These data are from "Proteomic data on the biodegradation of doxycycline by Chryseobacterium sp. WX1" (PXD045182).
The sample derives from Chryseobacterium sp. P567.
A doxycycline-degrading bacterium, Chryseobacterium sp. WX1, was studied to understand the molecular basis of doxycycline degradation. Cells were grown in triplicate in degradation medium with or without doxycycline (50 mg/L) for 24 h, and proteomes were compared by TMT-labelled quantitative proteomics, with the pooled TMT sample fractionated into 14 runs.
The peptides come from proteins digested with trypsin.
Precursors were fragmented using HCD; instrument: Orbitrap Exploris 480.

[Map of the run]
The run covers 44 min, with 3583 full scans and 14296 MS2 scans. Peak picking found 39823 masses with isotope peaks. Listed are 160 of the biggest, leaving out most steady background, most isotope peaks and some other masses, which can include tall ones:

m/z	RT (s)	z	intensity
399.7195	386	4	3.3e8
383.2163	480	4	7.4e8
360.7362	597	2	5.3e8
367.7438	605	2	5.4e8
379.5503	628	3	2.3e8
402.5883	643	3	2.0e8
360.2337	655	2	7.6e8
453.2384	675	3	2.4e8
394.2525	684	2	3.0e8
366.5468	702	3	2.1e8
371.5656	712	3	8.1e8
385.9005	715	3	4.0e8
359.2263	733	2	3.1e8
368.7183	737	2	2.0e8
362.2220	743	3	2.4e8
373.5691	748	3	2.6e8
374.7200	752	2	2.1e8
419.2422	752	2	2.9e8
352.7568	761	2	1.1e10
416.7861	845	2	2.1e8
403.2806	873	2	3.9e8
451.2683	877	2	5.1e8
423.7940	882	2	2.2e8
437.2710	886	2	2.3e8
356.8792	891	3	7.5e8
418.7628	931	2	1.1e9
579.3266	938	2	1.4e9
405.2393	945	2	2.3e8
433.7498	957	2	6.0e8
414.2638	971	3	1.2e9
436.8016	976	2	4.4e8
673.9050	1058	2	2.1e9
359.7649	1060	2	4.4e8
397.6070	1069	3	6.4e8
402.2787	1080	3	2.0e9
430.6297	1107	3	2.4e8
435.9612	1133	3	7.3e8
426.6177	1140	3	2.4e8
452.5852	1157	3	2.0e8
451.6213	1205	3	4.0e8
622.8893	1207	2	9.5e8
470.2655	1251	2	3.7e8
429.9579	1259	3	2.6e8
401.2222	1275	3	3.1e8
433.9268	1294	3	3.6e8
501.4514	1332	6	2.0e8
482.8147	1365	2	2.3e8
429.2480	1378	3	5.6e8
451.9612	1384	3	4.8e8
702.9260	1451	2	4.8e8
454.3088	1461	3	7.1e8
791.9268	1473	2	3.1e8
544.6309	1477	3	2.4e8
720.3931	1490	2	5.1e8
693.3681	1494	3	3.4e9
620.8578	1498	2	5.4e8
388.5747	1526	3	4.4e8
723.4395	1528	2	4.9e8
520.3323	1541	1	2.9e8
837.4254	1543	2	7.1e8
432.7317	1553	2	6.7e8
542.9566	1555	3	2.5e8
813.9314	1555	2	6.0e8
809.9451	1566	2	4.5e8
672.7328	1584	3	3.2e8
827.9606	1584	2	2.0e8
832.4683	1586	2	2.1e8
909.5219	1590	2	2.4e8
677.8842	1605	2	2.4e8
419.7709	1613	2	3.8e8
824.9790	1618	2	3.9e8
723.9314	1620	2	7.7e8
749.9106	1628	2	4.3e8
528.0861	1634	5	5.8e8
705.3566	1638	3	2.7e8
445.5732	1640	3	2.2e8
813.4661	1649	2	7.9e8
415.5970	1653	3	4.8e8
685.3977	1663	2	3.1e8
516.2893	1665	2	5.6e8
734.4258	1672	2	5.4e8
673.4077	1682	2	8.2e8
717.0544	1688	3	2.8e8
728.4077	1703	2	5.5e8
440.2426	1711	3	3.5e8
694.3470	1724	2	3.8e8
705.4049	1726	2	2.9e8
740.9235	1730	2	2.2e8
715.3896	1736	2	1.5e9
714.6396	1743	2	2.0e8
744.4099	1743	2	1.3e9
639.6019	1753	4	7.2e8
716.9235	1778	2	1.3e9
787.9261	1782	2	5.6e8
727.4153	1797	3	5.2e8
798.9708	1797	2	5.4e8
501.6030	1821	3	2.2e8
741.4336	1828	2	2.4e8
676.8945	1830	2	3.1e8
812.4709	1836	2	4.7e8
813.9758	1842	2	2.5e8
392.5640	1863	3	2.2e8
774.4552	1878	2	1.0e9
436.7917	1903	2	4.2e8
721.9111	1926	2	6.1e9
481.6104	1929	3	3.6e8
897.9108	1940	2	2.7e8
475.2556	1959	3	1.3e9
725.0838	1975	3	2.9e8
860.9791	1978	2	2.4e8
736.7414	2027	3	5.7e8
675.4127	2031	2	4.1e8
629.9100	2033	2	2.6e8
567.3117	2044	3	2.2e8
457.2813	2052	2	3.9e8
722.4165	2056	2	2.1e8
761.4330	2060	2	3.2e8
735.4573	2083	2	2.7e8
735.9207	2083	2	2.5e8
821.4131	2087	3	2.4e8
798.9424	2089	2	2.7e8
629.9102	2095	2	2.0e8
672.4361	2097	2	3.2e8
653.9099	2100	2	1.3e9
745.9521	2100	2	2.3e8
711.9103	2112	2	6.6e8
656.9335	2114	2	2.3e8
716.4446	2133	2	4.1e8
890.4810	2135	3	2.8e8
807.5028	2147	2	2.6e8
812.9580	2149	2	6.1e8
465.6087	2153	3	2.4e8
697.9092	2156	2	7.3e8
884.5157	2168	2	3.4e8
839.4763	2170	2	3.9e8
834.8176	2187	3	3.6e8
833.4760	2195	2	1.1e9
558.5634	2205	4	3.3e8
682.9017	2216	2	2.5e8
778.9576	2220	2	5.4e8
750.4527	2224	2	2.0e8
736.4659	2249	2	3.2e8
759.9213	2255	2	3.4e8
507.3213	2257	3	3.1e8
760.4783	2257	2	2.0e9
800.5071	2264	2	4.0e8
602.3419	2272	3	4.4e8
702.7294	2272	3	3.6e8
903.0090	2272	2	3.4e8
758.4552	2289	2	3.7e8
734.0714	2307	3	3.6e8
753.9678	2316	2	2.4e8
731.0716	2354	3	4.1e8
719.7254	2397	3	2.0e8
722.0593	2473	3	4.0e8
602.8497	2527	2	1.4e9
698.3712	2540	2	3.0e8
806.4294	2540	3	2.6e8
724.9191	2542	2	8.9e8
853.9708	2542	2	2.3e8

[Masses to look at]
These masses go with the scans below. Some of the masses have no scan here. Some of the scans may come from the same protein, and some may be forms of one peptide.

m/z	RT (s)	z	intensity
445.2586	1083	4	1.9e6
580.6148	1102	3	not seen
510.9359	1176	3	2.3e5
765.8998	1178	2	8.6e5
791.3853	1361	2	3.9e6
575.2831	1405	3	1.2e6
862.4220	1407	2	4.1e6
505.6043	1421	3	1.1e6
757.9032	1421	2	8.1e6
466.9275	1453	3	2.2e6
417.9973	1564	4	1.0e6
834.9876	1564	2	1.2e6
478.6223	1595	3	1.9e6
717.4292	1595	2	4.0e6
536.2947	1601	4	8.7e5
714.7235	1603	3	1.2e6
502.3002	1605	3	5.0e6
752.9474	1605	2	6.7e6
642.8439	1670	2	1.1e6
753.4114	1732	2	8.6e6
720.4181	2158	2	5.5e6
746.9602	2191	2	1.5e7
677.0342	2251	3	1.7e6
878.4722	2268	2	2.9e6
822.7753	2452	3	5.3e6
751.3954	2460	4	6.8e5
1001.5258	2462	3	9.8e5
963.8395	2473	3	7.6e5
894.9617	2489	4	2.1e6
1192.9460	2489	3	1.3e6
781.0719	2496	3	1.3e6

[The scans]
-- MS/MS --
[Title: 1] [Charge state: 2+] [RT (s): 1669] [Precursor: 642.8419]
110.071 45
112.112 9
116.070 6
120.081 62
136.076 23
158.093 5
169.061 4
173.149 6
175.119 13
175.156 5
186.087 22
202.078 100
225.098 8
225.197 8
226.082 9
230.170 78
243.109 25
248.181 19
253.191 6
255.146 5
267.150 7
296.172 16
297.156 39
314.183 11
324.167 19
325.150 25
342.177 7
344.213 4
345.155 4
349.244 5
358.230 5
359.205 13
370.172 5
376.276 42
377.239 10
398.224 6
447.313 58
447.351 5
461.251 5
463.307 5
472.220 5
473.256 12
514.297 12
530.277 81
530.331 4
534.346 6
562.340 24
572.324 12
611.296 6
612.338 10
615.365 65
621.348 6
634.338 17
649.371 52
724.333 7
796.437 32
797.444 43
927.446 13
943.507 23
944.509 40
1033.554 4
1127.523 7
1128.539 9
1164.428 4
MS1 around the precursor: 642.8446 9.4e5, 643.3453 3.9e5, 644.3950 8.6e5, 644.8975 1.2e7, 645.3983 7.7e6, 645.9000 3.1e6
Identified fragments: [(376.28, "y1+"), (447.31, "y2+"), (562.34, "y3+"), (649.37, "y4+"), (796.44, "y5+"), (943.51, "y6+"), (186.09, "b2+"), (243.11, "b3+"), (342.18, "b4+"), (169.06, "b2-NH3+"), (225.10, "b3-H2O+"), (226.08, "b3-NH3+"), (324.17, "b4-H2O+"), (325.15, "b4-NH3+"), (472.22, "b5-NH3+"), (158.09, "a2+"), (314.18, "a4+"), (120.08, "imm(F)"), (230.17, "intact tag")]
ID: QGGVFFSDAK(tmt)
Conf.: 0.99
Protein: M3 family peptidase (EU348_13950, A0A411DPH5, Chryseobacterium indologenes)

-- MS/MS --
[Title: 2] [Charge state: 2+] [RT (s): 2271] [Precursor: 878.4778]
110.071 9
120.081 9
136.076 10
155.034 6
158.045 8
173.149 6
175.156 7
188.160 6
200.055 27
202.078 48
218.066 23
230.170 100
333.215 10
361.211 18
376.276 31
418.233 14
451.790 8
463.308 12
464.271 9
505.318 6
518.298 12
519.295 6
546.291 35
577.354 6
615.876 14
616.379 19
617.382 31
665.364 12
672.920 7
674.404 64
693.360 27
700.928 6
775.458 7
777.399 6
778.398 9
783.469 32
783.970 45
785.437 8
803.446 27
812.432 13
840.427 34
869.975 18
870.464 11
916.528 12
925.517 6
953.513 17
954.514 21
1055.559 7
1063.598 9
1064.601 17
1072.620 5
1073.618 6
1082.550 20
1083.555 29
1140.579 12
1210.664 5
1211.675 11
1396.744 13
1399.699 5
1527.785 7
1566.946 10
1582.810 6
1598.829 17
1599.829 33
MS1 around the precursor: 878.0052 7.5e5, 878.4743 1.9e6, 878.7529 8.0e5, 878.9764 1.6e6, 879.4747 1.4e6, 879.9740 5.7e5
Identified fragments: [(376.28, "y1+"), (463.31, "y2+"), (617.38, "y4+"), (674.40, "y5+"), (803.45, "y6+"), (916.53, "y7+"), (1063.60, "y8+"), (1210.66, "y9+"), (361.21, "b1+"), (418.23, "b2+"), (546.29, "b3+"), (693.36, "b4+"), (840.43, "b5+"), (953.51, "b6+"), (1082.55, "b7+"), (785.44, "y6-H2O+"), (333.22, "a1+"), (518.30, "a3+"), (665.36, "a4+"), (812.43, "a5+"), (925.52, "a6+"), (120.08, "imm(F)"), (230.17, "intact tag")]
ID: (tmt)-MGQFFIEGPGSK(tmt)
Conf.: 0.99
Protein: Aminomethyltransferase (gcvT, A0A411DM20, Chryseobacterium indologenes)

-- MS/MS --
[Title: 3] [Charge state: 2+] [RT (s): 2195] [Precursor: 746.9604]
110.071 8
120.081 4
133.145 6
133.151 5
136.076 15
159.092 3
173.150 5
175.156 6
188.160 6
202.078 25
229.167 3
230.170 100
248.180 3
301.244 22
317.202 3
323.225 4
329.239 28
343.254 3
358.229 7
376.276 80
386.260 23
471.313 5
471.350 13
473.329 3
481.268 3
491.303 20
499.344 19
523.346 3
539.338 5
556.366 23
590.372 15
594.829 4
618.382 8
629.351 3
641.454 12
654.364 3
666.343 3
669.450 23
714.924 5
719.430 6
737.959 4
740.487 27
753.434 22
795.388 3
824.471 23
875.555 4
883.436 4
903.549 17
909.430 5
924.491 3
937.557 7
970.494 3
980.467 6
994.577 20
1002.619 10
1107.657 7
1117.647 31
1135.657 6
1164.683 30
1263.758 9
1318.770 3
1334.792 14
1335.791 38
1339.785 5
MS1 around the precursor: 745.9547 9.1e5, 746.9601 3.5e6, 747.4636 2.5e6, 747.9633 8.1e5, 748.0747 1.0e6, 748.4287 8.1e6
Identified fragments: [(376.28, "y1+"), (491.30, "y2+"), (590.37, "y3+"), (753.43, "y4+"), (824.47, "y5+"), (937.56, "y6+"), (994.58, "y7+"), (1107.66, "y8+"), (1164.68, "y9+"), (329.24, "b1+"), (386.26, "b2+"), (499.34, "b3+"), (556.37, "b4+"), (669.45, "b5+"), (740.49, "b6+"), (903.55, "b7+"), (1002.62, "b8+"), (1117.65, "b9+"), (301.24, "a1+"), (471.35, "a3+"), (641.45, "a5+"), (875.56, "a7+"), (737.96, "precursor-H2O++"), (136.08, "imm(Y)"), (230.17, "intact tag")]
ID: (tmt)-VGLGLAYVDK(tmt)
Conf.: 0.99
Protein: Aminomethyltransferase (gcvT, A0A411DM20, Chryseobacterium indologenes)

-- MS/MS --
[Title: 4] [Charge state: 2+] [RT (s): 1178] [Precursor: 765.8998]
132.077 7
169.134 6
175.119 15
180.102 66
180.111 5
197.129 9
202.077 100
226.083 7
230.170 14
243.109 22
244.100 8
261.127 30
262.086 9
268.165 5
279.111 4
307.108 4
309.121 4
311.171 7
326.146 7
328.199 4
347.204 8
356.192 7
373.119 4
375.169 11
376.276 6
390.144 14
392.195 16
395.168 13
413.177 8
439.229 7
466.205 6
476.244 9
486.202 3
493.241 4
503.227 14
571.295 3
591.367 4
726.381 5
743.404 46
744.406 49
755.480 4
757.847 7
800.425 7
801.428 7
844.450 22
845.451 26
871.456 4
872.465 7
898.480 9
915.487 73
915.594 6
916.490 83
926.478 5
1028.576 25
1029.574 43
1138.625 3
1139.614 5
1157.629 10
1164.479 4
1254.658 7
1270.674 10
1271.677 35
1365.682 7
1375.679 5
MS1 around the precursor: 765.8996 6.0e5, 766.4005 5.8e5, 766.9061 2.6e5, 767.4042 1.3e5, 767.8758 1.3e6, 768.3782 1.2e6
Identified fragments: [(175.12, "y1+"), (347.20, "y3+"), (476.24, "y4+"), (743.40, "y7+"), (844.45, "y8+"), (915.49, "y9+"), (1028.58, "y10+"), (1270.67, "y12+"), (261.13, "b2+"), (375.17, "b3+"), (503.23, "b4+"), (726.38, "y7-NH3+"), (1138.63, "y11-H2O+"), (1139.61, "y11-NH3+"), (197.13, "b2-CH4SO+"), (311.17, "b3-CH4SO+"), (439.23, "b4-CH4SO+"), (486.20, "b4-NH3+"), (268.17, "int. PAV"), (356.19, "int. NQI"), (390.14, "int. M(ox)NQ"), (916.49, "y9+ iso1")]
ID: LM(ox)NQIATPAVETAR
Conf.: 0.99
Protein: M3 family peptidase (EU348_13950, A0A411DPH5, Chryseobacterium indologenes)

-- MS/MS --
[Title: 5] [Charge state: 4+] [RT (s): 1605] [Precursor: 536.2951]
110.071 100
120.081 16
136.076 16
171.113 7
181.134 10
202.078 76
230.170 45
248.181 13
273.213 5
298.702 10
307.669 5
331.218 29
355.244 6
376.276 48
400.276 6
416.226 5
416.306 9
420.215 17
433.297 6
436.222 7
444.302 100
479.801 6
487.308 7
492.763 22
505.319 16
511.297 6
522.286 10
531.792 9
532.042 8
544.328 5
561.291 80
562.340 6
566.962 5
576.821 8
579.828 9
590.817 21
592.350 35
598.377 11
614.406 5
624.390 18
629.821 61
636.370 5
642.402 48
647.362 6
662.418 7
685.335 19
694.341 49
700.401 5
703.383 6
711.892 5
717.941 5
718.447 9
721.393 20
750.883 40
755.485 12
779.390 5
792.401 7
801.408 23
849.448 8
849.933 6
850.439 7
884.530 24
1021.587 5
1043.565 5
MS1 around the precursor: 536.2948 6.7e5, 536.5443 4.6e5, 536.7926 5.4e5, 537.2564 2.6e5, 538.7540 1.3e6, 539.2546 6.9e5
Identified fragments: [(376.28, "y1+"), (505.32, "y2+"), (592.35, "y3+"), (436.22, "y5++"), (492.76, "y6++"), (561.29, "y7++"), (629.82, "y8++"), (420.22, "y8+++"), (694.34, "y9++"), (750.88, "y10++"), (801.41, "y11++"), (849.93, "y12++"), (566.96, "y12+++"), (331.22, "b1+"), (444.30, "b2+"), (642.40, "b4+"), (755.49, "b5+"), (884.53, "b6+"), (1021.59, "b7+"), (511.30, "b7++"), (579.83, "b8++"), (636.37, "b9++"), (700.40, "b10++"), (487.31, "y2-H2O+"), (685.34, "y9-H2O++"), (792.40, "y11-H2O++"), (624.39, "b4-H2O+"), (416.31, "a2+"), (614.41, "a4+"), (531.79, "precursor-H2O++++"), (532.04, "precursor-NH3++++"), (110.07, "imm(H)"), (230.17, "intact tag"), (850.44, "y12++ iso1")]
ID: (tmt)-TLPTLEHHLQESEK(tmt) with a sodium ion in place of a proton (+21.982 Da) (unlocalised)
Conf.: 0.90
Protein: DUF4142 domain-containing protein (EU348_22220, A0A411DTV0, Chryseobacterium indologenes)

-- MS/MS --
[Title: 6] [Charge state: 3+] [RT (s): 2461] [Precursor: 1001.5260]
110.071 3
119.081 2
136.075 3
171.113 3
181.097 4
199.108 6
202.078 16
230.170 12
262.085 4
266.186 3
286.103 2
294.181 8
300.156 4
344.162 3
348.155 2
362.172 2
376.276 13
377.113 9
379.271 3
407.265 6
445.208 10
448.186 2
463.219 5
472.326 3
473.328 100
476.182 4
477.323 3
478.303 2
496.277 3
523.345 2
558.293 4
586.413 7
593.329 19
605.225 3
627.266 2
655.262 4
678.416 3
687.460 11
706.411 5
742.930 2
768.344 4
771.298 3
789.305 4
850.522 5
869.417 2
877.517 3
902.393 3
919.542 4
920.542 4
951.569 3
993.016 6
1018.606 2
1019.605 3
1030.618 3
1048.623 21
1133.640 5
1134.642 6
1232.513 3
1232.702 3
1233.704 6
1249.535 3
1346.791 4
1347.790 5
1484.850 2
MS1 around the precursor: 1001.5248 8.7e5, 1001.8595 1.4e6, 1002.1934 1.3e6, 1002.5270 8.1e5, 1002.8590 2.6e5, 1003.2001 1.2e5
Identified fragments: [(376.28, "y1+"), (473.33, "y2+"), (586.41, "y3+"), (687.46, "y4+"), (850.52, "y5+"), (951.57, "y6+"), (1048.62, "y7+"), (877.52, "y14++"), (262.09, "b2+"), (377.11, "b3+"), (476.18, "b4+"), (605.23, "b5+"), (1249.54, "b11+"), (1030.62, "y7-H2O+"), (789.31, "b7-H2O+"), (902.39, "b8-H2O+"), (1232.51, "b11-NH3+"), (448.19, "a4+"), (171.11, "int. PT-CO"), (181.10, "int. PT-H2O"), (199.11, "int. PT"), (294.18, "int. PPV"), (300.16, "int. IAD"), (344.16, "int. PTY-H2O"), (362.17, "int. PTY"), (407.27, "int. PPVI"), (463.22, "int. PTYT"), (478.30, "int. PPVIA"), (496.28, "int. PVIAD"), (593.33, "int. PPVIAD"), (136.08, "imm(Y)"), (230.17, "intact tag")]
ID: TC(cam)DVETTITNNPPVIADLPTYTIPK(tmt)
Conf.: 0.99
Protein: T9SS type A sorting domain-containing protein (EU348_02115, A0A411DI31, Chryseobacterium indologenes)

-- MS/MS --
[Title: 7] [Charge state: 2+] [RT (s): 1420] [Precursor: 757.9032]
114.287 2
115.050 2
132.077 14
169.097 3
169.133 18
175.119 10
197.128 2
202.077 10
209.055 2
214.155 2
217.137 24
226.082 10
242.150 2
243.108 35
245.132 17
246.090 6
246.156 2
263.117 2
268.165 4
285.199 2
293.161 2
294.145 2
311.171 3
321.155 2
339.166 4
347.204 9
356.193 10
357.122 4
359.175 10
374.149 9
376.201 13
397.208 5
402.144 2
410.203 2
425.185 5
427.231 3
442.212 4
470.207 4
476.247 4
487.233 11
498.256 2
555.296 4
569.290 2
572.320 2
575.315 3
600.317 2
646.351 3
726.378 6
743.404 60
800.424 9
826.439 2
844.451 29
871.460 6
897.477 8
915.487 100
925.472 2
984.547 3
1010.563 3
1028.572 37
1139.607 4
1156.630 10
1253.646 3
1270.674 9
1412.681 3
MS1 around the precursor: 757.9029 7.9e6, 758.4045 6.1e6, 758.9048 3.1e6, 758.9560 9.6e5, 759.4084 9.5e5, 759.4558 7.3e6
Against scan 4, this peptide measures about 15.99 Da lighter. The peaks in common include scan 4's y1+, y3+, y4+, y7+, y8+, y9+, y10+ and y12+. Moved by the same mass: that scan's b2+ to 245.13, b3+ to 359.18, b4+ to 487.23.
Identified fragments: [(175.12, "y1+"), (246.16, "y2+"), (347.20, "y3+"), (476.25, "y4+"), (575.32, "y5+"), (646.35, "y6+"), (743.40, "y7+"), (844.45, "y8+"), (915.49, "y9+"), (1028.57, "y10+"), (1156.63, "y11+"), (1270.67, "y12+"), (245.13, "b2+"), (359.18, "b3+"), (487.23, "b4+"), (600.32, "b5+"), (726.38, "y7-NH3+"), (826.44, "y8-H2O+"), (897.48, "y9-H2O+"), (1010.56, "y10-H2O+"), (1139.61, "y11-NH3+"), (1253.65, "y12-NH3+"), (470.21, "b4-NH3+"), (217.14, "a2+"), (572.32, "a5+"), (169.10, "int. PA"), (214.16, "int. QI-CO"), (242.15, "int. QI"), (243.11, "int. NQ"), (246.09, "int. MN"), (268.17, "int. PAV"), (356.19, "int. NQI"), (374.15, "int. MNQ"), (397.21, "int. PAVE"), (427.23, "int. NQIA"), (498.26, "int. PAVET"), (569.29, "int. PAVETA")]
ID: LMNQIATPAVETAR
Conf.: 0.99
Protein: M3 family peptidase (EU348_13950, A0A411DPH5, Chryseobacterium indologenes)

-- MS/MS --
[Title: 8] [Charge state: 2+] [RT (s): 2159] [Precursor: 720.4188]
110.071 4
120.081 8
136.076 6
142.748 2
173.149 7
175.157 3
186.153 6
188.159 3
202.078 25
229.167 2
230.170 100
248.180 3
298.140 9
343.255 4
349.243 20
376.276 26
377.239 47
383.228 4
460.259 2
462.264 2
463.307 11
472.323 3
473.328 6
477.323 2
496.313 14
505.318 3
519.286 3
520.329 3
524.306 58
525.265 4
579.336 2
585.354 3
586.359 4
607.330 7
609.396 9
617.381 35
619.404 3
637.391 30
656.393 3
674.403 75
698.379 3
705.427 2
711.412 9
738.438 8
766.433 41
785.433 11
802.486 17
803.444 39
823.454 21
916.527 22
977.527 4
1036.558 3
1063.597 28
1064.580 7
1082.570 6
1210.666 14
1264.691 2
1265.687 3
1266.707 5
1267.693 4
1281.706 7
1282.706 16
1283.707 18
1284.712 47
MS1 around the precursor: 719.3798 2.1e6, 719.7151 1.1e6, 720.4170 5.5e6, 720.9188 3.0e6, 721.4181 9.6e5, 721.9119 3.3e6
Compared with scan 2, this peptide measures about 316.12 Da lighter. Recurring here: that scan's y1+, y2+, y4+, y5+, y6+, y7+ and y8+. Shifted by that mass: that scan's b4+ to 377.24 (b1+ here), b5+ to 524.31 (b2+ here), b6+ to 637.39 (b3+ here), b7+ to 766.43 (b4+ here).
Identified fragments: [(376.28, "y1+"), (463.31, "y2+"), (520.33, "y3+"), (617.38, "y4+"), (674.40, "y5+"), (803.44, "y6+"), (916.53, "y7+"), (1063.60, "y8+"), (377.24, "b1+"), (524.31, "b2+"), (637.39, "b3+"), (766.43, "b4+"), (823.45, "b5+"), (977.53, "b7+"), (656.39, "y5-H2O+"), (785.43, "y6-H2O+"), (349.24, "a1+"), (496.31, "a2+"), (609.40, "a3+"), (738.44, "a4+"), (711.41, "precursor-H2O++"), (120.08, "imm(F)"), (230.17, "intact tag")]
ID: (tmt)-FFIEGPGSK(tmt)
Conf.: 0.99
Protein: Aminomethyltransferase (gcvT, A0A411DM20, Chryseobacterium indologenes)

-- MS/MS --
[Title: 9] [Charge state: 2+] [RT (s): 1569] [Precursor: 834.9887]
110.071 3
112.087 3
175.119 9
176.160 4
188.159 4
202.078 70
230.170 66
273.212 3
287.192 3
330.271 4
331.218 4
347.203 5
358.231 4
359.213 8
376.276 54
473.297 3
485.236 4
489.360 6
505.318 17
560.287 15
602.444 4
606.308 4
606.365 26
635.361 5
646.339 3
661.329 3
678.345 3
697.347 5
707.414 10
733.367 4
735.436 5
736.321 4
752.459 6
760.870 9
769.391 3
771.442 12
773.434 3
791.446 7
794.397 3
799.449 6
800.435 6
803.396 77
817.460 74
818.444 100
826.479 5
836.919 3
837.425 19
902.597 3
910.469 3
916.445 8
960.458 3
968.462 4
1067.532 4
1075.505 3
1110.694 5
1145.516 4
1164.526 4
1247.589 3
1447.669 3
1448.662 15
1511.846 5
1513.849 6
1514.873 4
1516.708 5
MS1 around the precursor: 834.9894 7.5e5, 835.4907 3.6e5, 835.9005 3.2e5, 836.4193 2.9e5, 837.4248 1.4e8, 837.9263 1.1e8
Identified fragments: [(376.28, "y1+"), (489.36, "y2+"), (602.44, "y3+"), (287.19, "b1+"), (358.23, "b2+"), (560.29, "b4+"), (697.35, "b5+"), (968.46, "b8+"), (1067.53, "b9+"), (826.48, "precursor-NH3++"), (110.07, "imm(H)"), (230.17, "intact tag")]
ID: (tmt)-GASDHAAEVILK(tmt)
Conf.: 0.90
Protein: Lipid-A-disaccharide synthase (AOB46_19055, A0A0N1KRL7, Chryseobacterium indologenes)

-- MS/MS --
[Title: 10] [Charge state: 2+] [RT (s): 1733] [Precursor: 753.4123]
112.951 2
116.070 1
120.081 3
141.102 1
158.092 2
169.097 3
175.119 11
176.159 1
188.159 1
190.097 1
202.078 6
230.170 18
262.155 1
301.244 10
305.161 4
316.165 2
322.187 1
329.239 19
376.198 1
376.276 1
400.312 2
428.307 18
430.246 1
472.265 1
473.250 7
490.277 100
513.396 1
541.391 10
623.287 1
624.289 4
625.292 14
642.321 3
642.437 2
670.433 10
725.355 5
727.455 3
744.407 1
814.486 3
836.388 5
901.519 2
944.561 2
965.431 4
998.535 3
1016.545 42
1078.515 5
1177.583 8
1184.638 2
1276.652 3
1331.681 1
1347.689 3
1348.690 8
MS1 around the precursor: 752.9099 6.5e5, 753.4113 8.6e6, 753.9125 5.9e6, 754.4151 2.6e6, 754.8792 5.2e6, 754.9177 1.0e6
Identified fragments: [(175.12, "y1+"), (322.19, "y2+"), (490.28, "y4+"), (836.39, "y8+"), (965.43, "y9+"), (1078.52, "y10+"), (1177.58, "y11+"), (329.24, "b1+"), (428.31, "b2+"), (541.39, "b3+"), (670.43, "b4+"), (727.46, "b5+"), (814.49, "b6+"), (901.52, "b7+"), (1016.55, "b8+"), (1184.64, "b10+"), (158.09, "y1-NH3+"), (305.16, "y2-NH3+"), (376.20, "y3-NH3+"), (472.27, "y4-H2O+"), (473.25, "y4-NH3+"), (998.54, "b8-H2O+"), (301.24, "a1+"), (400.31, "a2+"), (513.40, "a3+"), (642.44, "a4+"), (744.41, "precursor-H2O++"), (141.10, "int. PA-CO"), (169.10, "int. PA"), (316.17, "int. PAF"), (120.08, "imm(F)"), (230.17, "intact tag")]
ID: (tmt)-VVIEGSSDPAFR
Conf.: 0.99
Protein: OsmC family peroxiredoxin (EU348_11645, A0A411DN96, Chryseobacterium indologenes)

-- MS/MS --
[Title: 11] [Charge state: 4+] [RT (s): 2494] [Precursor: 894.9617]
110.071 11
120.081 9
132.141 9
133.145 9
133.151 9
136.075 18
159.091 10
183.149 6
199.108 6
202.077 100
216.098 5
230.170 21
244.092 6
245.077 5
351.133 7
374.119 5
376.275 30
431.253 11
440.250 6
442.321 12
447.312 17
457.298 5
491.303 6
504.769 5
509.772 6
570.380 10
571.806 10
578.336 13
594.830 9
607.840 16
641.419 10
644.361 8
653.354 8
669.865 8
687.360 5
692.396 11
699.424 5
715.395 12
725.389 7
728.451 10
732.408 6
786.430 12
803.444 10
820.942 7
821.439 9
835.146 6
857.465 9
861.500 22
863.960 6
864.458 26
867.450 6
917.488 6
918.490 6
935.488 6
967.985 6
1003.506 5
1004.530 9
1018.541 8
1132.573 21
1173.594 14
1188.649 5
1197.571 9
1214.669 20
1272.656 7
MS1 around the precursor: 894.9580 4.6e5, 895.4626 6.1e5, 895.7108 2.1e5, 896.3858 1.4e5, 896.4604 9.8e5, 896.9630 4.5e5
Identified fragments: [(376.28, "y1+"), (491.30, "y2+"), (578.34, "y3+"), (715.40, "y4+"), (786.43, "y5+"), (857.47, "y6+"), (1004.53, "y7+"), (1214.67, "y9+"), (607.84, "y9++"), (967.99, "y15++"), (1003.51, "y16++"), (732.41, "b5+"), (803.44, "b6+"), (917.49, "b7+"), (1018.54, "b8+"), (1132.57, "b9+"), (374.12, "int. DEE"), (440.25, "int. PTLQ"), (110.07, "imm(H)"), (120.08, "imm(F)"), (136.08, "imm(Y)"), (230.17, "intact tag"), (918.49, "b7+ iso1")]
ID: (tmt)-SNLTSANTNPTLQALDEEYAPIFAAHSDK(tmt)
Conf.: 0.99
Protein: M3 family peptidase (EU348_13950, A0A411DPH5, Chryseobacterium indologenes)

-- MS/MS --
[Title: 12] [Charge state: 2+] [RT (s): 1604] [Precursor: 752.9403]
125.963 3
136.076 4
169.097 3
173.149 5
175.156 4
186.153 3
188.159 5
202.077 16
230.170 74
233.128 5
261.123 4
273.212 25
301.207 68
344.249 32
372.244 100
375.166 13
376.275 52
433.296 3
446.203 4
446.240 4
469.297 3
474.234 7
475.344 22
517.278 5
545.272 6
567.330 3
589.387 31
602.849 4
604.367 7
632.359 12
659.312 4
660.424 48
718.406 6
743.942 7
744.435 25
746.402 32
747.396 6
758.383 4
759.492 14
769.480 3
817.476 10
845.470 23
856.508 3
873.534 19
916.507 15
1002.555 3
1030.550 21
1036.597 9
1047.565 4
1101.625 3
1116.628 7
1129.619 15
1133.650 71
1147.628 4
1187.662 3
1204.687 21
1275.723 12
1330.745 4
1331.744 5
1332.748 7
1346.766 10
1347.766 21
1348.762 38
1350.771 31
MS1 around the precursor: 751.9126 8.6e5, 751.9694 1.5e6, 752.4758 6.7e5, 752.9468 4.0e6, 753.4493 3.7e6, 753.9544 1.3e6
Identified fragments: [(376.28, "y1+"), (475.34, "y2+"), (589.39, "y3+"), (660.42, "y4+"), (759.49, "y5+"), (873.53, "y6+"), (1036.60, "y7+"), (1133.65, "y8+"), (567.33, "y8++"), (1204.69, "y9+"), (602.85, "y9++"), (301.21, "b1+"), (372.24, "b2+"), (469.30, "b3+"), (632.36, "b4+"), (746.40, "b5+"), (845.47, "b6+"), (916.51, "b7+"), (1030.55, "b8+"), (1129.62, "b9+"), (856.51, "y6-NH3+"), (1116.63, "y8-NH3+"), (1187.66, "y9-NH3+"), (273.21, "a1+"), (344.25, "a2+"), (604.37, "a4+"), (718.41, "a5+"), (817.48, "a6+"), (1002.56, "a8+"), (1101.63, "a9+"), (743.94, "precursor-H2O++"), (744.44, "precursor-NH3++"), (169.10, "int. AP"), (233.13, "int. PY-CO"), (261.12, "int. PY"), (375.17, "int. PYN"), (446.20, "int. APYN"), (474.23, "int. PYNV"), (545.27, "int. PYNVA"), (659.31, "int. PYNVAN"), (136.08, "imm(Y)"), (230.17, "intact tag")]
ID: (tmt)-AAPYNVANVK(tmt)
Conf.: 0.90
Protein: T9SS type A sorting domain-containing protein (EU348_02115, A0A411DI31, Chryseobacterium indologenes)

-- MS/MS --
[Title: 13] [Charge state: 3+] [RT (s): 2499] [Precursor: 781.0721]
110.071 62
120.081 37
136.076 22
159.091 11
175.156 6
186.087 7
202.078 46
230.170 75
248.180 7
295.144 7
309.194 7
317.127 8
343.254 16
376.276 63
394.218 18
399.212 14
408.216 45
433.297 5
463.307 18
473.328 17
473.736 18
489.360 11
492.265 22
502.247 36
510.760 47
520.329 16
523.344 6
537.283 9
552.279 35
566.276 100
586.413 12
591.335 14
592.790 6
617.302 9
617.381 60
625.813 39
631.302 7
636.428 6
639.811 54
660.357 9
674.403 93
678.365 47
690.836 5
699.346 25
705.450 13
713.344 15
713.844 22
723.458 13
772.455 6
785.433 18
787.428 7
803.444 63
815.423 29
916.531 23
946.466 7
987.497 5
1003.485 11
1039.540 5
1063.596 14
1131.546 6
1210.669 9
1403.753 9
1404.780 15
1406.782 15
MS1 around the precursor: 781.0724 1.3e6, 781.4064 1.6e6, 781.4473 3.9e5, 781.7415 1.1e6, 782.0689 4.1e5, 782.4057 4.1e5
Against scan 2, this peptide measures about 585.25 Da heavier. Shared peaks include scan 2's y1+, y2+, y4+, y5+, y6+, y7+, y8+ and y9+. Shifted by that mass: scan 2's b1+ to 946.47 (b6+ here), b2+ to 1003.49 (b7+ here), b3+ to 1131.55 (b8+ here).
Identified fragments: [(376.28, "y1+"), (463.31, "y2+"), (520.33, "y3+"), (617.38, "y4+"), (309.19, "y4++"), (674.40, "y5+"), (803.44, "y6+"), (916.53, "y7+"), (1063.60, "y8+"), (1210.67, "y9+"), (492.27, "b2+"), (591.34, "b3+"), (678.37, "b4+"), (815.42, "b5+"), (408.22, "b5++"), (946.47, "b6+"), (473.74, "b6++"), (1003.49, "b7+"), (502.25, "b7++"), (1131.55, "b8+"), (566.28, "b8++"), (639.81, "b9++"), (713.34, "b10++"), (785.43, "y6-H2O+"), (660.36, "b4-H2O+"), (399.21, "b5-H2O++"), (631.30, "b9-NH3++"), (787.43, "a5+"), (186.09, "int. GQ"), (295.14, "int. FF"), (317.13, "int. MGQ"), (110.07, "imm(H)"), (120.08, "imm(F)"), (230.17, "intact tag"), (713.84, "b10++ iso1")]
ID: (tmt)-FDVSHMGQFFIEGPGSK(tmt)
Conf.: 0.99
Protein: Aminomethyltransferase (gcvT, A0A411DM20, Chryseobacterium indologenes)

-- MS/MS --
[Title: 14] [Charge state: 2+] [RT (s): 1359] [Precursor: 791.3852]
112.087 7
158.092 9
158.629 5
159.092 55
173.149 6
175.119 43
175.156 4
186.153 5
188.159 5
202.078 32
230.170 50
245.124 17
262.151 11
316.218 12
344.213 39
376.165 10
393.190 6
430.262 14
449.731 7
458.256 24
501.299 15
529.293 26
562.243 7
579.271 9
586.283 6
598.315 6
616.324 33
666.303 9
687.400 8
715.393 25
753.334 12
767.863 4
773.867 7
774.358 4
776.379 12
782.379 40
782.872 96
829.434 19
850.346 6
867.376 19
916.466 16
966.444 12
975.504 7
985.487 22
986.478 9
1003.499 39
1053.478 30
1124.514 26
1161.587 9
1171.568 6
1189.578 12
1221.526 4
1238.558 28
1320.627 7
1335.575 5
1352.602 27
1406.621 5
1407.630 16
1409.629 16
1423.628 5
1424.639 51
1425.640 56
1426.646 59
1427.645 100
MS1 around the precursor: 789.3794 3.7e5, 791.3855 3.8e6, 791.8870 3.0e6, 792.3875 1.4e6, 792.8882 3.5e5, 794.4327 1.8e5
Identified fragments: [(175.12, "y1+"), (262.15, "y2+"), (393.19, "y3+"), (579.27, "y4+"), (666.30, "y5+"), (753.33, "y6+"), (867.38, "y7+"), (966.44, "y8+"), (1053.48, "y9+"), (1124.51, "y10+"), (1238.56, "y11+"), (344.21, "b1+"), (458.26, "b2+"), (529.29, "b3+"), (616.32, "b4+"), (715.39, "b5+"), (829.43, "b6+"), (916.47, "b7+"), (1003.50, "b8+"), (1189.58, "b9+"), (1320.63, "b10+"), (158.09, "y1-NH3+"), (245.12, "y2-NH3+"), (376.17, "y3-NH3+"), (562.24, "y4-NH3+"), (850.35, "y7-NH3+"), (1221.53, "y11-NH3+"), (598.32, "b4-H2O+"), (985.49, "b8-H2O+"), (986.48, "b8-NH3+"), (1171.57, "b9-H2O+"), (316.22, "a1+"), (430.26, "a2+"), (501.30, "a3+"), (687.40, "a5+"), (975.50, "a8+"), (1161.59, "a9+"), (782.38, "precursor-H2O++"), (782.87, "precursor-NH3++"), (112.09, "imm(R-NH3)"), (159.09, "imm(W)"), (230.17, "intact tag")]
ID: (tmt)-NNASVNSSWMSR
Conf.: 0.99
Protein: Succinate dehydrogenase cytochrome b subunit (EU348_02080, A0A411DI09, Chryseobacterium indologenes)

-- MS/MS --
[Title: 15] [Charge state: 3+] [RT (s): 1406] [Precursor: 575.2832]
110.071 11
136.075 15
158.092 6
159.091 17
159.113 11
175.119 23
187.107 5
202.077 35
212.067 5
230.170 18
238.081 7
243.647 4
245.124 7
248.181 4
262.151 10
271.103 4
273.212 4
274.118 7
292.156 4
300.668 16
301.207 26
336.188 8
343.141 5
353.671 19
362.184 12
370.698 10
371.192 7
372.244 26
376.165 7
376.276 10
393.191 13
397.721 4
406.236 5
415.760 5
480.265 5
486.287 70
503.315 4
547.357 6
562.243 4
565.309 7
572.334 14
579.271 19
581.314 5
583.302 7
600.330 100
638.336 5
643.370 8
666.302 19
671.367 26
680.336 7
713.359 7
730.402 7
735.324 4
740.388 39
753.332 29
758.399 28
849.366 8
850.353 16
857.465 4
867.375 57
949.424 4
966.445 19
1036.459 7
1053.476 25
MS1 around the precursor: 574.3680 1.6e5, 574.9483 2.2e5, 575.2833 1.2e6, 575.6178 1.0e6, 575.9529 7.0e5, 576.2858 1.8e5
Relative to scan 14, this peptide measures about 142.07 Da heavier. Recurring here: scan 14's y2+, y3+, y4+, y5+, y6+, y7+, y8+ and y9+. Moved by the same mass: that scan's b1+ to 486.29 (b3+ here), b2+ to 600.33 (b4+ here), b3+ to 671.37 (b5+ here), b4+ to 758.40 (b6+ here), b5+ to 857.47 (b7+ here).
Identified fragments: [(175.12, "y1+"), (262.15, "y2+"), (393.19, "y3+"), (579.27, "y4+"), (666.30, "y5+"), (753.33, "y6+"), (867.38, "y7+"), (966.45, "y8+"), (1053.48, "y9+"), (301.21, "b1+"), (372.24, "b2+"), (486.29, "b3+"), (600.33, "b4+"), (671.37, "b5+"), (758.40, "b6+"), (857.47, "b7+"), (158.09, "y1-NH3+"), (245.12, "y2-NH3+"), (376.17, "y3-NH3+"), (562.24, "y4-NH3+"), (735.32, "y6-H2O+"), (849.37, "y7-H2O+"), (850.35, "y7-NH3+"), (949.42, "y8-NH3+"), (1036.46, "y9-NH3+"), (583.30, "b4-NH3+"), (740.39, "b6-H2O+"), (273.21, "a1+"), (572.33, "a4+"), (643.37, "a5+"), (730.40, "a6+"), (159.11, "int. SV-CO"), (187.11, "int. SV"), (274.12, "int. SW"), (159.09, "imm(W)"), (230.17, "intact tag")]
ID: (tmt)-AANNASVNSSWMSR
Conf.: 0.99
Protein: Succinate dehydrogenase cytochrome b subunit (EU348_02080, A0A411DI09, Chryseobacterium indologenes)

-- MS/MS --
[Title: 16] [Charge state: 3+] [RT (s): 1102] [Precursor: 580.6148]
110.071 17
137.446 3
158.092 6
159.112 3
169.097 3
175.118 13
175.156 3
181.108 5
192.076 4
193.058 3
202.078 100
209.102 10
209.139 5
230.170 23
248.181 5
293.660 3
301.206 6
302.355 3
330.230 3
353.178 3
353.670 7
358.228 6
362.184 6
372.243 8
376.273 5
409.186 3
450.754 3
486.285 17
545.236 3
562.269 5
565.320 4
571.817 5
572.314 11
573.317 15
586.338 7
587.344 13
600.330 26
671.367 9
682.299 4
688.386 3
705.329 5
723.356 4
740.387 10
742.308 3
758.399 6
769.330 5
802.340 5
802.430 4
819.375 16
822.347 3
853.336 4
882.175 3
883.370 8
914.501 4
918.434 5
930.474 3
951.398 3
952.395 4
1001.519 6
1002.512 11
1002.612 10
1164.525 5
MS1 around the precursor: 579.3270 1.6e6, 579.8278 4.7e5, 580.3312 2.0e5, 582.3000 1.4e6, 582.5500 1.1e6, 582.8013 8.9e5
Against scan 15, this peptide measures about 15.99 Da heavier. Recurring here: scan 15's b1+, b2+, b3+, b4+, b5+, b6+ and y1+. Shifted by that mass: scan 15's y3+ to 409.19, y5+ to 682.30, y6+ to 769.33, y7+ to 883.37.
Identified fragments: [(175.12, "y1+"), (409.19, "y3+"), (682.30, "y5+"), (769.33, "y6+"), (883.37, "y7+"), (301.21, "b1+"), (372.24, "b2+"), (486.29, "b3+"), (600.33, "b4+"), (671.37, "b5+"), (758.40, "b6+"), (158.09, "y1-NH3+"), (705.33, "y6-CH4SO+"), (819.38, "y7-CH4SO+"), (740.39, "b6-H2O+"), (230.17, "intact tag")]
ID: (tmt)-AANNASVNSSWM(ox)SR
Conf.: 0.98
Protein: Succinate dehydrogenase cytochrome b subunit (EU348_02080, A0A411DI09, Chryseobacterium indologenes)

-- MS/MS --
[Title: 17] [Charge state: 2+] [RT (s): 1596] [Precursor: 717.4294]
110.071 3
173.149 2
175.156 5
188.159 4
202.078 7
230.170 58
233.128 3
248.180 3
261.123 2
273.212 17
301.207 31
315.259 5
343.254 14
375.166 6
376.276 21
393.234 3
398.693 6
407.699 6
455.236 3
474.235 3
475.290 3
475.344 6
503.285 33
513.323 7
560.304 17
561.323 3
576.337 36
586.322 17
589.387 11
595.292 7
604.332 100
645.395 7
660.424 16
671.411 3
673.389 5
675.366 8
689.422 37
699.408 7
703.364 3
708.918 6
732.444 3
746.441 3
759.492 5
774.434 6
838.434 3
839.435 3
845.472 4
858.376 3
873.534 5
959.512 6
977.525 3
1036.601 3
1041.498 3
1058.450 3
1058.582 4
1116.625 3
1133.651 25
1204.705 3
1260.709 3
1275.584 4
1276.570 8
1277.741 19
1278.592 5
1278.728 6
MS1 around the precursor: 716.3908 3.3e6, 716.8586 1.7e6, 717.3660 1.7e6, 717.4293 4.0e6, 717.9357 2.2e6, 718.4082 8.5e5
Against scan 12, this peptide measures about 71.02 Da lighter. The peaks in common include that scan's y1+, y2+, y3+, y4+, y5+, y6+, y7+ and y8+. Shifted by that mass: scan 12's b5+ to 675.37 (b4+ here), b6+ to 774.43 (b5+ here), b7+ to 845.47 (b6+ here), b8+ to 959.51 (b7+ here), b9+ to 1058.58 (b8+ here).
Identified fragments: [(376.28, "y1+"), (475.34, "y2+"), (589.39, "y3+"), (660.42, "y4+"), (759.49, "y5+"), (873.53, "y6+"), (1036.60, "y7+"), (1133.65, "y8+"), (301.21, "b1+"), (561.32, "b3+"), (675.37, "b4+"), (774.43, "b5+"), (845.47, "b6+"), (959.51, "b7+"), (1058.58, "b8+"), (1116.63, "y8-NH3+"), (273.21, "a1+"), (746.44, "a5+"), (708.92, "precursor-NH3++"), (375.17, "int. PYN"), (474.24, "int. PYNV"), (230.17, "intact tag")]
ID: (tmt)-APYNVANVK(tmt)
Conf.: 0.99
Protein: T9SS type A sorting domain-containing protein (EU348_02115, A0A411DI31, Chryseobacterium indologenes)

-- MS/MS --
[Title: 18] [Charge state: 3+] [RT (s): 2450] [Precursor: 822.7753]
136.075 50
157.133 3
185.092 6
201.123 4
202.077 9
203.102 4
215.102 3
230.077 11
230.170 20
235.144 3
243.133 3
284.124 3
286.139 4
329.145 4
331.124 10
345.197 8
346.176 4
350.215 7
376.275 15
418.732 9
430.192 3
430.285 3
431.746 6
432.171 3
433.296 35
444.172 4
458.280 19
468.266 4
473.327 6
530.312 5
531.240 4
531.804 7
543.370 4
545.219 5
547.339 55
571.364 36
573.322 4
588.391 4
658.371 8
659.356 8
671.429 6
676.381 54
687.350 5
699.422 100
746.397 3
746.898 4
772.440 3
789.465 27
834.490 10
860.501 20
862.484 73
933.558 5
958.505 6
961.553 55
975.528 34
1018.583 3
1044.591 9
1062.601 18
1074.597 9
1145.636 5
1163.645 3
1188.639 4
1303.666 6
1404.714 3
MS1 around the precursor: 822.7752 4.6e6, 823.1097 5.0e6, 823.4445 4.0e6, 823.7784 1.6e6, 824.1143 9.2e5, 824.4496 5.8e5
Identified fragments: [(376.28, "y1+"), (433.30, "y2+"), (547.34, "y3+"), (676.38, "y4+"), (789.47, "y5+"), (860.50, "y6+"), (975.53, "y7+"), (1074.60, "y8+"), (1188.64, "y9+"), (1303.67, "y10+"), (1404.71, "y11+"), (345.20, "b1+"), (458.28, "b2+"), (571.36, "b3+"), (699.42, "b4+"), (862.48, "b5+"), (961.55, "b6+"), (1062.60, "b7+"), (1163.65, "b8+"), (530.31, "y3-NH3+"), (658.37, "y4-H2O+"), (659.36, "y4-NH3+"), (772.44, "y5-NH3+"), (958.51, "y7-NH3+"), (1044.59, "b7-H2O+"), (1145.64, "b8-H2O+"), (430.29, "a2+"), (543.37, "a3+"), (671.43, "a4+"), (834.49, "a5+"), (933.56, "a6+"), (185.09, "int. TT-H2O"), (201.12, "int. VT"), (203.10, "int. TT"), (215.10, "int. VD"), (230.08, "int. N(deam)N"), (243.13, "int. LE"), (286.14, "int. VDA"), (329.15, "int. N(deam)NV"), (331.12, "int. TN(deam)N"), (430.19, "int. TN(deam)NV"), (432.17, "int. TTN(deam)N"), (444.17, "int. N(deam)NVD"), (136.08, "imm(Y)"), (230.17, "intact tag")]
ID: (tmt)-DLLQYVTTN(deam)NVDALENGK(tmt)
Conf.: 0.85
Other candidates: (tmt)-DLLQYVTTNN(deam)VDALENGK(tmt), 0.15
Protein: Aminomethyltransferase (gcvT, A0A411DM20, Chryseobacterium indologenes)

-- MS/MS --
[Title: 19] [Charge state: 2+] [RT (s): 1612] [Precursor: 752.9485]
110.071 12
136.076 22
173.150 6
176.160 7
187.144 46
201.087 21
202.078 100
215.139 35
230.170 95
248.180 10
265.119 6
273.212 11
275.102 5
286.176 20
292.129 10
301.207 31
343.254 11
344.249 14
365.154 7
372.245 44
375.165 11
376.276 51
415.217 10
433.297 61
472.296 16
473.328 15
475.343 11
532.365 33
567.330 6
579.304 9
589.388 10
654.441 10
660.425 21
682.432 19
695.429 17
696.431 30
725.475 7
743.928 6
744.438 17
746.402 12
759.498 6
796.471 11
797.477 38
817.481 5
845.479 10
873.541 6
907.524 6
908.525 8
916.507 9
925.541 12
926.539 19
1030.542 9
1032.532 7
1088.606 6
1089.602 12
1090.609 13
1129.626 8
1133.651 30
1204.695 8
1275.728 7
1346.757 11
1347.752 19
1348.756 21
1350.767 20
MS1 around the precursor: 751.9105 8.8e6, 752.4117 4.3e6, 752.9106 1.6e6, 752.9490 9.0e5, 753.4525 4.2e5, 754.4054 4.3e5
The same precursor as scan 12 and at about the same time. Shared peaks include that scan's y2+, y3+, y4+, y5+, y6+, y8+, y8++ and y9+.
Identified fragments: [(376.28, "y1+"), (475.34, "y2+"), (589.39, "y3+"), (660.43, "y4+"), (759.50, "y5+"), (873.54, "y6+"), (1133.65, "y8+"), (567.33, "y8++"), (1204.70, "y9+"), (301.21, "b1+"), (372.25, "b2+"), (746.40, "b5+"), (845.48, "b6+"), (916.51, "b7+"), (1030.54, "b8+"), (1129.63, "b9+"), (273.21, "a1+"), (344.25, "a2+"), (817.48, "a6+"), (744.44, "precursor-NH3++"), (375.17, "int. PYN"), (136.08, "imm(Y)"), (230.17, "intact tag")]
ID: (tmt)-AAPYNVANVK(tmt)
Conf.: 0.99
Protein: T9SS type A sorting domain-containing protein (EU348_02115, A0A411DI31, Chryseobacterium indologenes)

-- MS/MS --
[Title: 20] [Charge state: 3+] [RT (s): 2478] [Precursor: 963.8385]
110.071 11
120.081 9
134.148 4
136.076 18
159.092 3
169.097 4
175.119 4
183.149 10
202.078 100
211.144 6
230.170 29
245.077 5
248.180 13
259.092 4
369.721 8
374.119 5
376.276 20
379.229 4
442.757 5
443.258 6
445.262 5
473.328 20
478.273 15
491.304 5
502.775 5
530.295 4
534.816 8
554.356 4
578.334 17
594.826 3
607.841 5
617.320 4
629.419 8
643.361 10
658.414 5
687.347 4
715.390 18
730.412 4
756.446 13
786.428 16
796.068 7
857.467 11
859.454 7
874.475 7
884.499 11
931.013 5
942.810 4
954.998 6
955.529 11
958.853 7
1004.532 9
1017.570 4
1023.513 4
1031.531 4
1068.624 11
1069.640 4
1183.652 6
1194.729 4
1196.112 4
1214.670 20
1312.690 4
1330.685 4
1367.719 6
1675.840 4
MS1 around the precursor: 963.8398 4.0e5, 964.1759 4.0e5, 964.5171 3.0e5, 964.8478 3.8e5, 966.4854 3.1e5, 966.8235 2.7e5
Compared with scan 11, the neutral mass is about 687.32 Da lighter. Shared peaks include that scan's y2+, y3+, y4+, y5+, y6+, y7+, y9+ and y9++.
Identified fragments: [(376.28, "y1+"), (491.30, "y2+"), (578.33, "y3+"), (715.39, "y4+"), (786.43, "y5+"), (857.47, "y6+"), (1004.53, "y7+"), (502.78, "y7++"), (1214.67, "y9+"), (607.84, "y9++"), (445.26, "b2+"), (643.36, "b4+"), (756.45, "b5+"), (884.50, "b6+"), (955.53, "b7+"), (1068.62, "b8+"), (1183.65, "b9+"), (1312.69, "b10+"), (1675.84, "b13+"), (374.12, "int. DEE"), (110.07, "imm(H)"), (120.08, "imm(F)"), (136.08, "imm(Y)"), (230.17, "intact tag")]
ID: (tmt)-TNPTLQALDEEYAPIFAAHSDK(tmt)
Conf.: 0.99
Protein: M3 family peptidase (EU348_13950, A0A411DPH5, Chryseobacterium indologenes)

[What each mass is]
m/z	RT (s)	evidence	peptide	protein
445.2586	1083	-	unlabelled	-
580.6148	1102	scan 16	(tmt)-AANNASVNSSWM(ox)SR	Succinate dehydrogenase cytochrome b subunit (A0A411DI09)
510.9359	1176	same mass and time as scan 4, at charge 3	LM(ox)NQIATPAVETAR	M3 family peptidase (A0A411DPH5)
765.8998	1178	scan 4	LM(ox)NQIATPAVETAR	M3 family peptidase (A0A411DPH5)
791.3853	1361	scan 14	(tmt)-NNASVNSSWMSR	Succinate dehydrogenase cytochrome b subunit (A0A411DI09)
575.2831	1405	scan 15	(tmt)-AANNASVNSSWMSR	Succinate dehydrogenase cytochrome b subunit (A0A411DI09)
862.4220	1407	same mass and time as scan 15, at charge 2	(tmt)-AANNASVNSSWMSR	Succinate dehydrogenase cytochrome b subunit (A0A411DI09)
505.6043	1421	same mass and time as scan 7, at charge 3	LMNQIATPAVETAR	M3 family peptidase (A0A411DPH5)
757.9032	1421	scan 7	LMNQIATPAVETAR	M3 family peptidase (A0A411DPH5)
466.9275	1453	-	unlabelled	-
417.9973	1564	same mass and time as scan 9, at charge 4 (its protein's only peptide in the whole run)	(tmt)-GASDHAAEVILK(tmt)	Lipid-A-disaccharide synthase (A0A0N1KRL7) (rests on one peptide)
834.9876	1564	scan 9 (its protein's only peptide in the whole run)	(tmt)-GASDHAAEVILK(tmt)	Lipid-A-disaccharide synthase (A0A0N1KRL7) (rests on one peptide)
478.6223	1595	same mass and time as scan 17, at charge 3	(tmt)-APYNVANVK(tmt)	T9SS type A sorting domain-containing protein (A0A411DI31)
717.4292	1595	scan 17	(tmt)-APYNVANVK(tmt)	T9SS type A sorting domain-containing protein (A0A411DI31)
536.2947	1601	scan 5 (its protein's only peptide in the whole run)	(tmt)-TLPTLEHHLQESEK(tmt) plus a sodium ion in place of a proton (+21.982 Da), site not determined	DUF4142 domain-containing protein (A0A411DTV0) (rests on one peptide)
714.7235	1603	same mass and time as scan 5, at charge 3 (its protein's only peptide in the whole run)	(tmt)-TLPTLEHHLQESEK(tmt) + a sodium ion in place of a proton (+21.982 Da) (site open)	DUF4142 domain-containing protein (A0A411DTV0) (rests on one peptide)
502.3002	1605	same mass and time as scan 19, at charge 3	(tmt)-AAPYNVANVK(tmt)	T9SS type A sorting domain-containing protein (A0A411DI31)
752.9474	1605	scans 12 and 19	(tmt)-AAPYNVANVK(tmt)	T9SS type A sorting domain-containing protein (A0A411DI31)
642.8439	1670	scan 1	QGGVFFSDAK(tmt)	M3 family peptidase (A0A411DPH5)
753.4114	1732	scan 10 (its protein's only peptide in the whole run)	(tmt)-VVIEGSSDPAFR	OsmC family peroxiredoxin (A0A411DN96) (rests on one peptide)
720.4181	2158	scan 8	(tmt)-FFIEGPGSK(tmt)	gcvT
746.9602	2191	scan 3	(tmt)-VGLGLAYVDK(tmt)	gcvT
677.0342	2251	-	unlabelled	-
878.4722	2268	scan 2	(tmt)-MGQFFIEGPGSK(tmt)	gcvT
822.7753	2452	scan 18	(tmt)-DLLQYVTTN(deam)NVDALENGK(tmt) (site uncertain)	gcvT
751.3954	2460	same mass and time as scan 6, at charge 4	TC(cam)DVETTITNNPPVIADLPTYTIPK(tmt)	T9SS type A sorting domain-containing protein (A0A411DI31)
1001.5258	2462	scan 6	TC(cam)DVETTITNNPPVIADLPTYTIPK(tmt)	T9SS type A sorting domain-containing protein (A0A411DI31)
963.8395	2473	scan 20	(tmt)-TNPTLQALDEEYAPIFAAHSDK(tmt)	M3 family peptidase (A0A411DPH5)
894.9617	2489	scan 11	(tmt)-SNLTSANTNPTLQALDEEYAPIFAAHSDK(tmt)	M3 family peptidase (A0A411DPH5)
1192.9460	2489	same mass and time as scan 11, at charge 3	(tmt)-SNLTSANTNPTLQALDEEYAPIFAAHSDK(tmt)	M3 family peptidase (A0A411DPH5)
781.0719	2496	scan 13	(tmt)-FDVSHMGQFFIEGPGSK(tmt)	gcvT

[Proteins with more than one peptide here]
- Scans 1, 4, 7, 11 and 20: 4 peptides of M3 family peptidase (EU348_13950, A0A411DPH5, Chryseobacterium indologenes). These scans cover residues 113-141, 214-223 and 332-345 of its 713 residues.
- Scans 2, 3, 8, 13 and 18: 5 peptides of Aminomethyltransferase (gcvT, A0A411DM20, Chryseobacterium indologenes). These scans cover residues 46-80 and 321-330 of its 358 residues.
- Scans 6, 12, 17 and 19: 3 peptides of T9SS type A sorting domain-containing protein (EU348_02115, A0A411DI31, Chryseobacterium indologenes). These scans cover residues 436-460 and 604-613 of its 1011 residues.
- Scans 14, 15 and 16: 2 peptides of Succinate dehydrogenase cytochrome b subunit (EU348_02080, A0A411DI09, Chryseobacterium indologenes). These scans cover residues 91-104 of its 220 residues.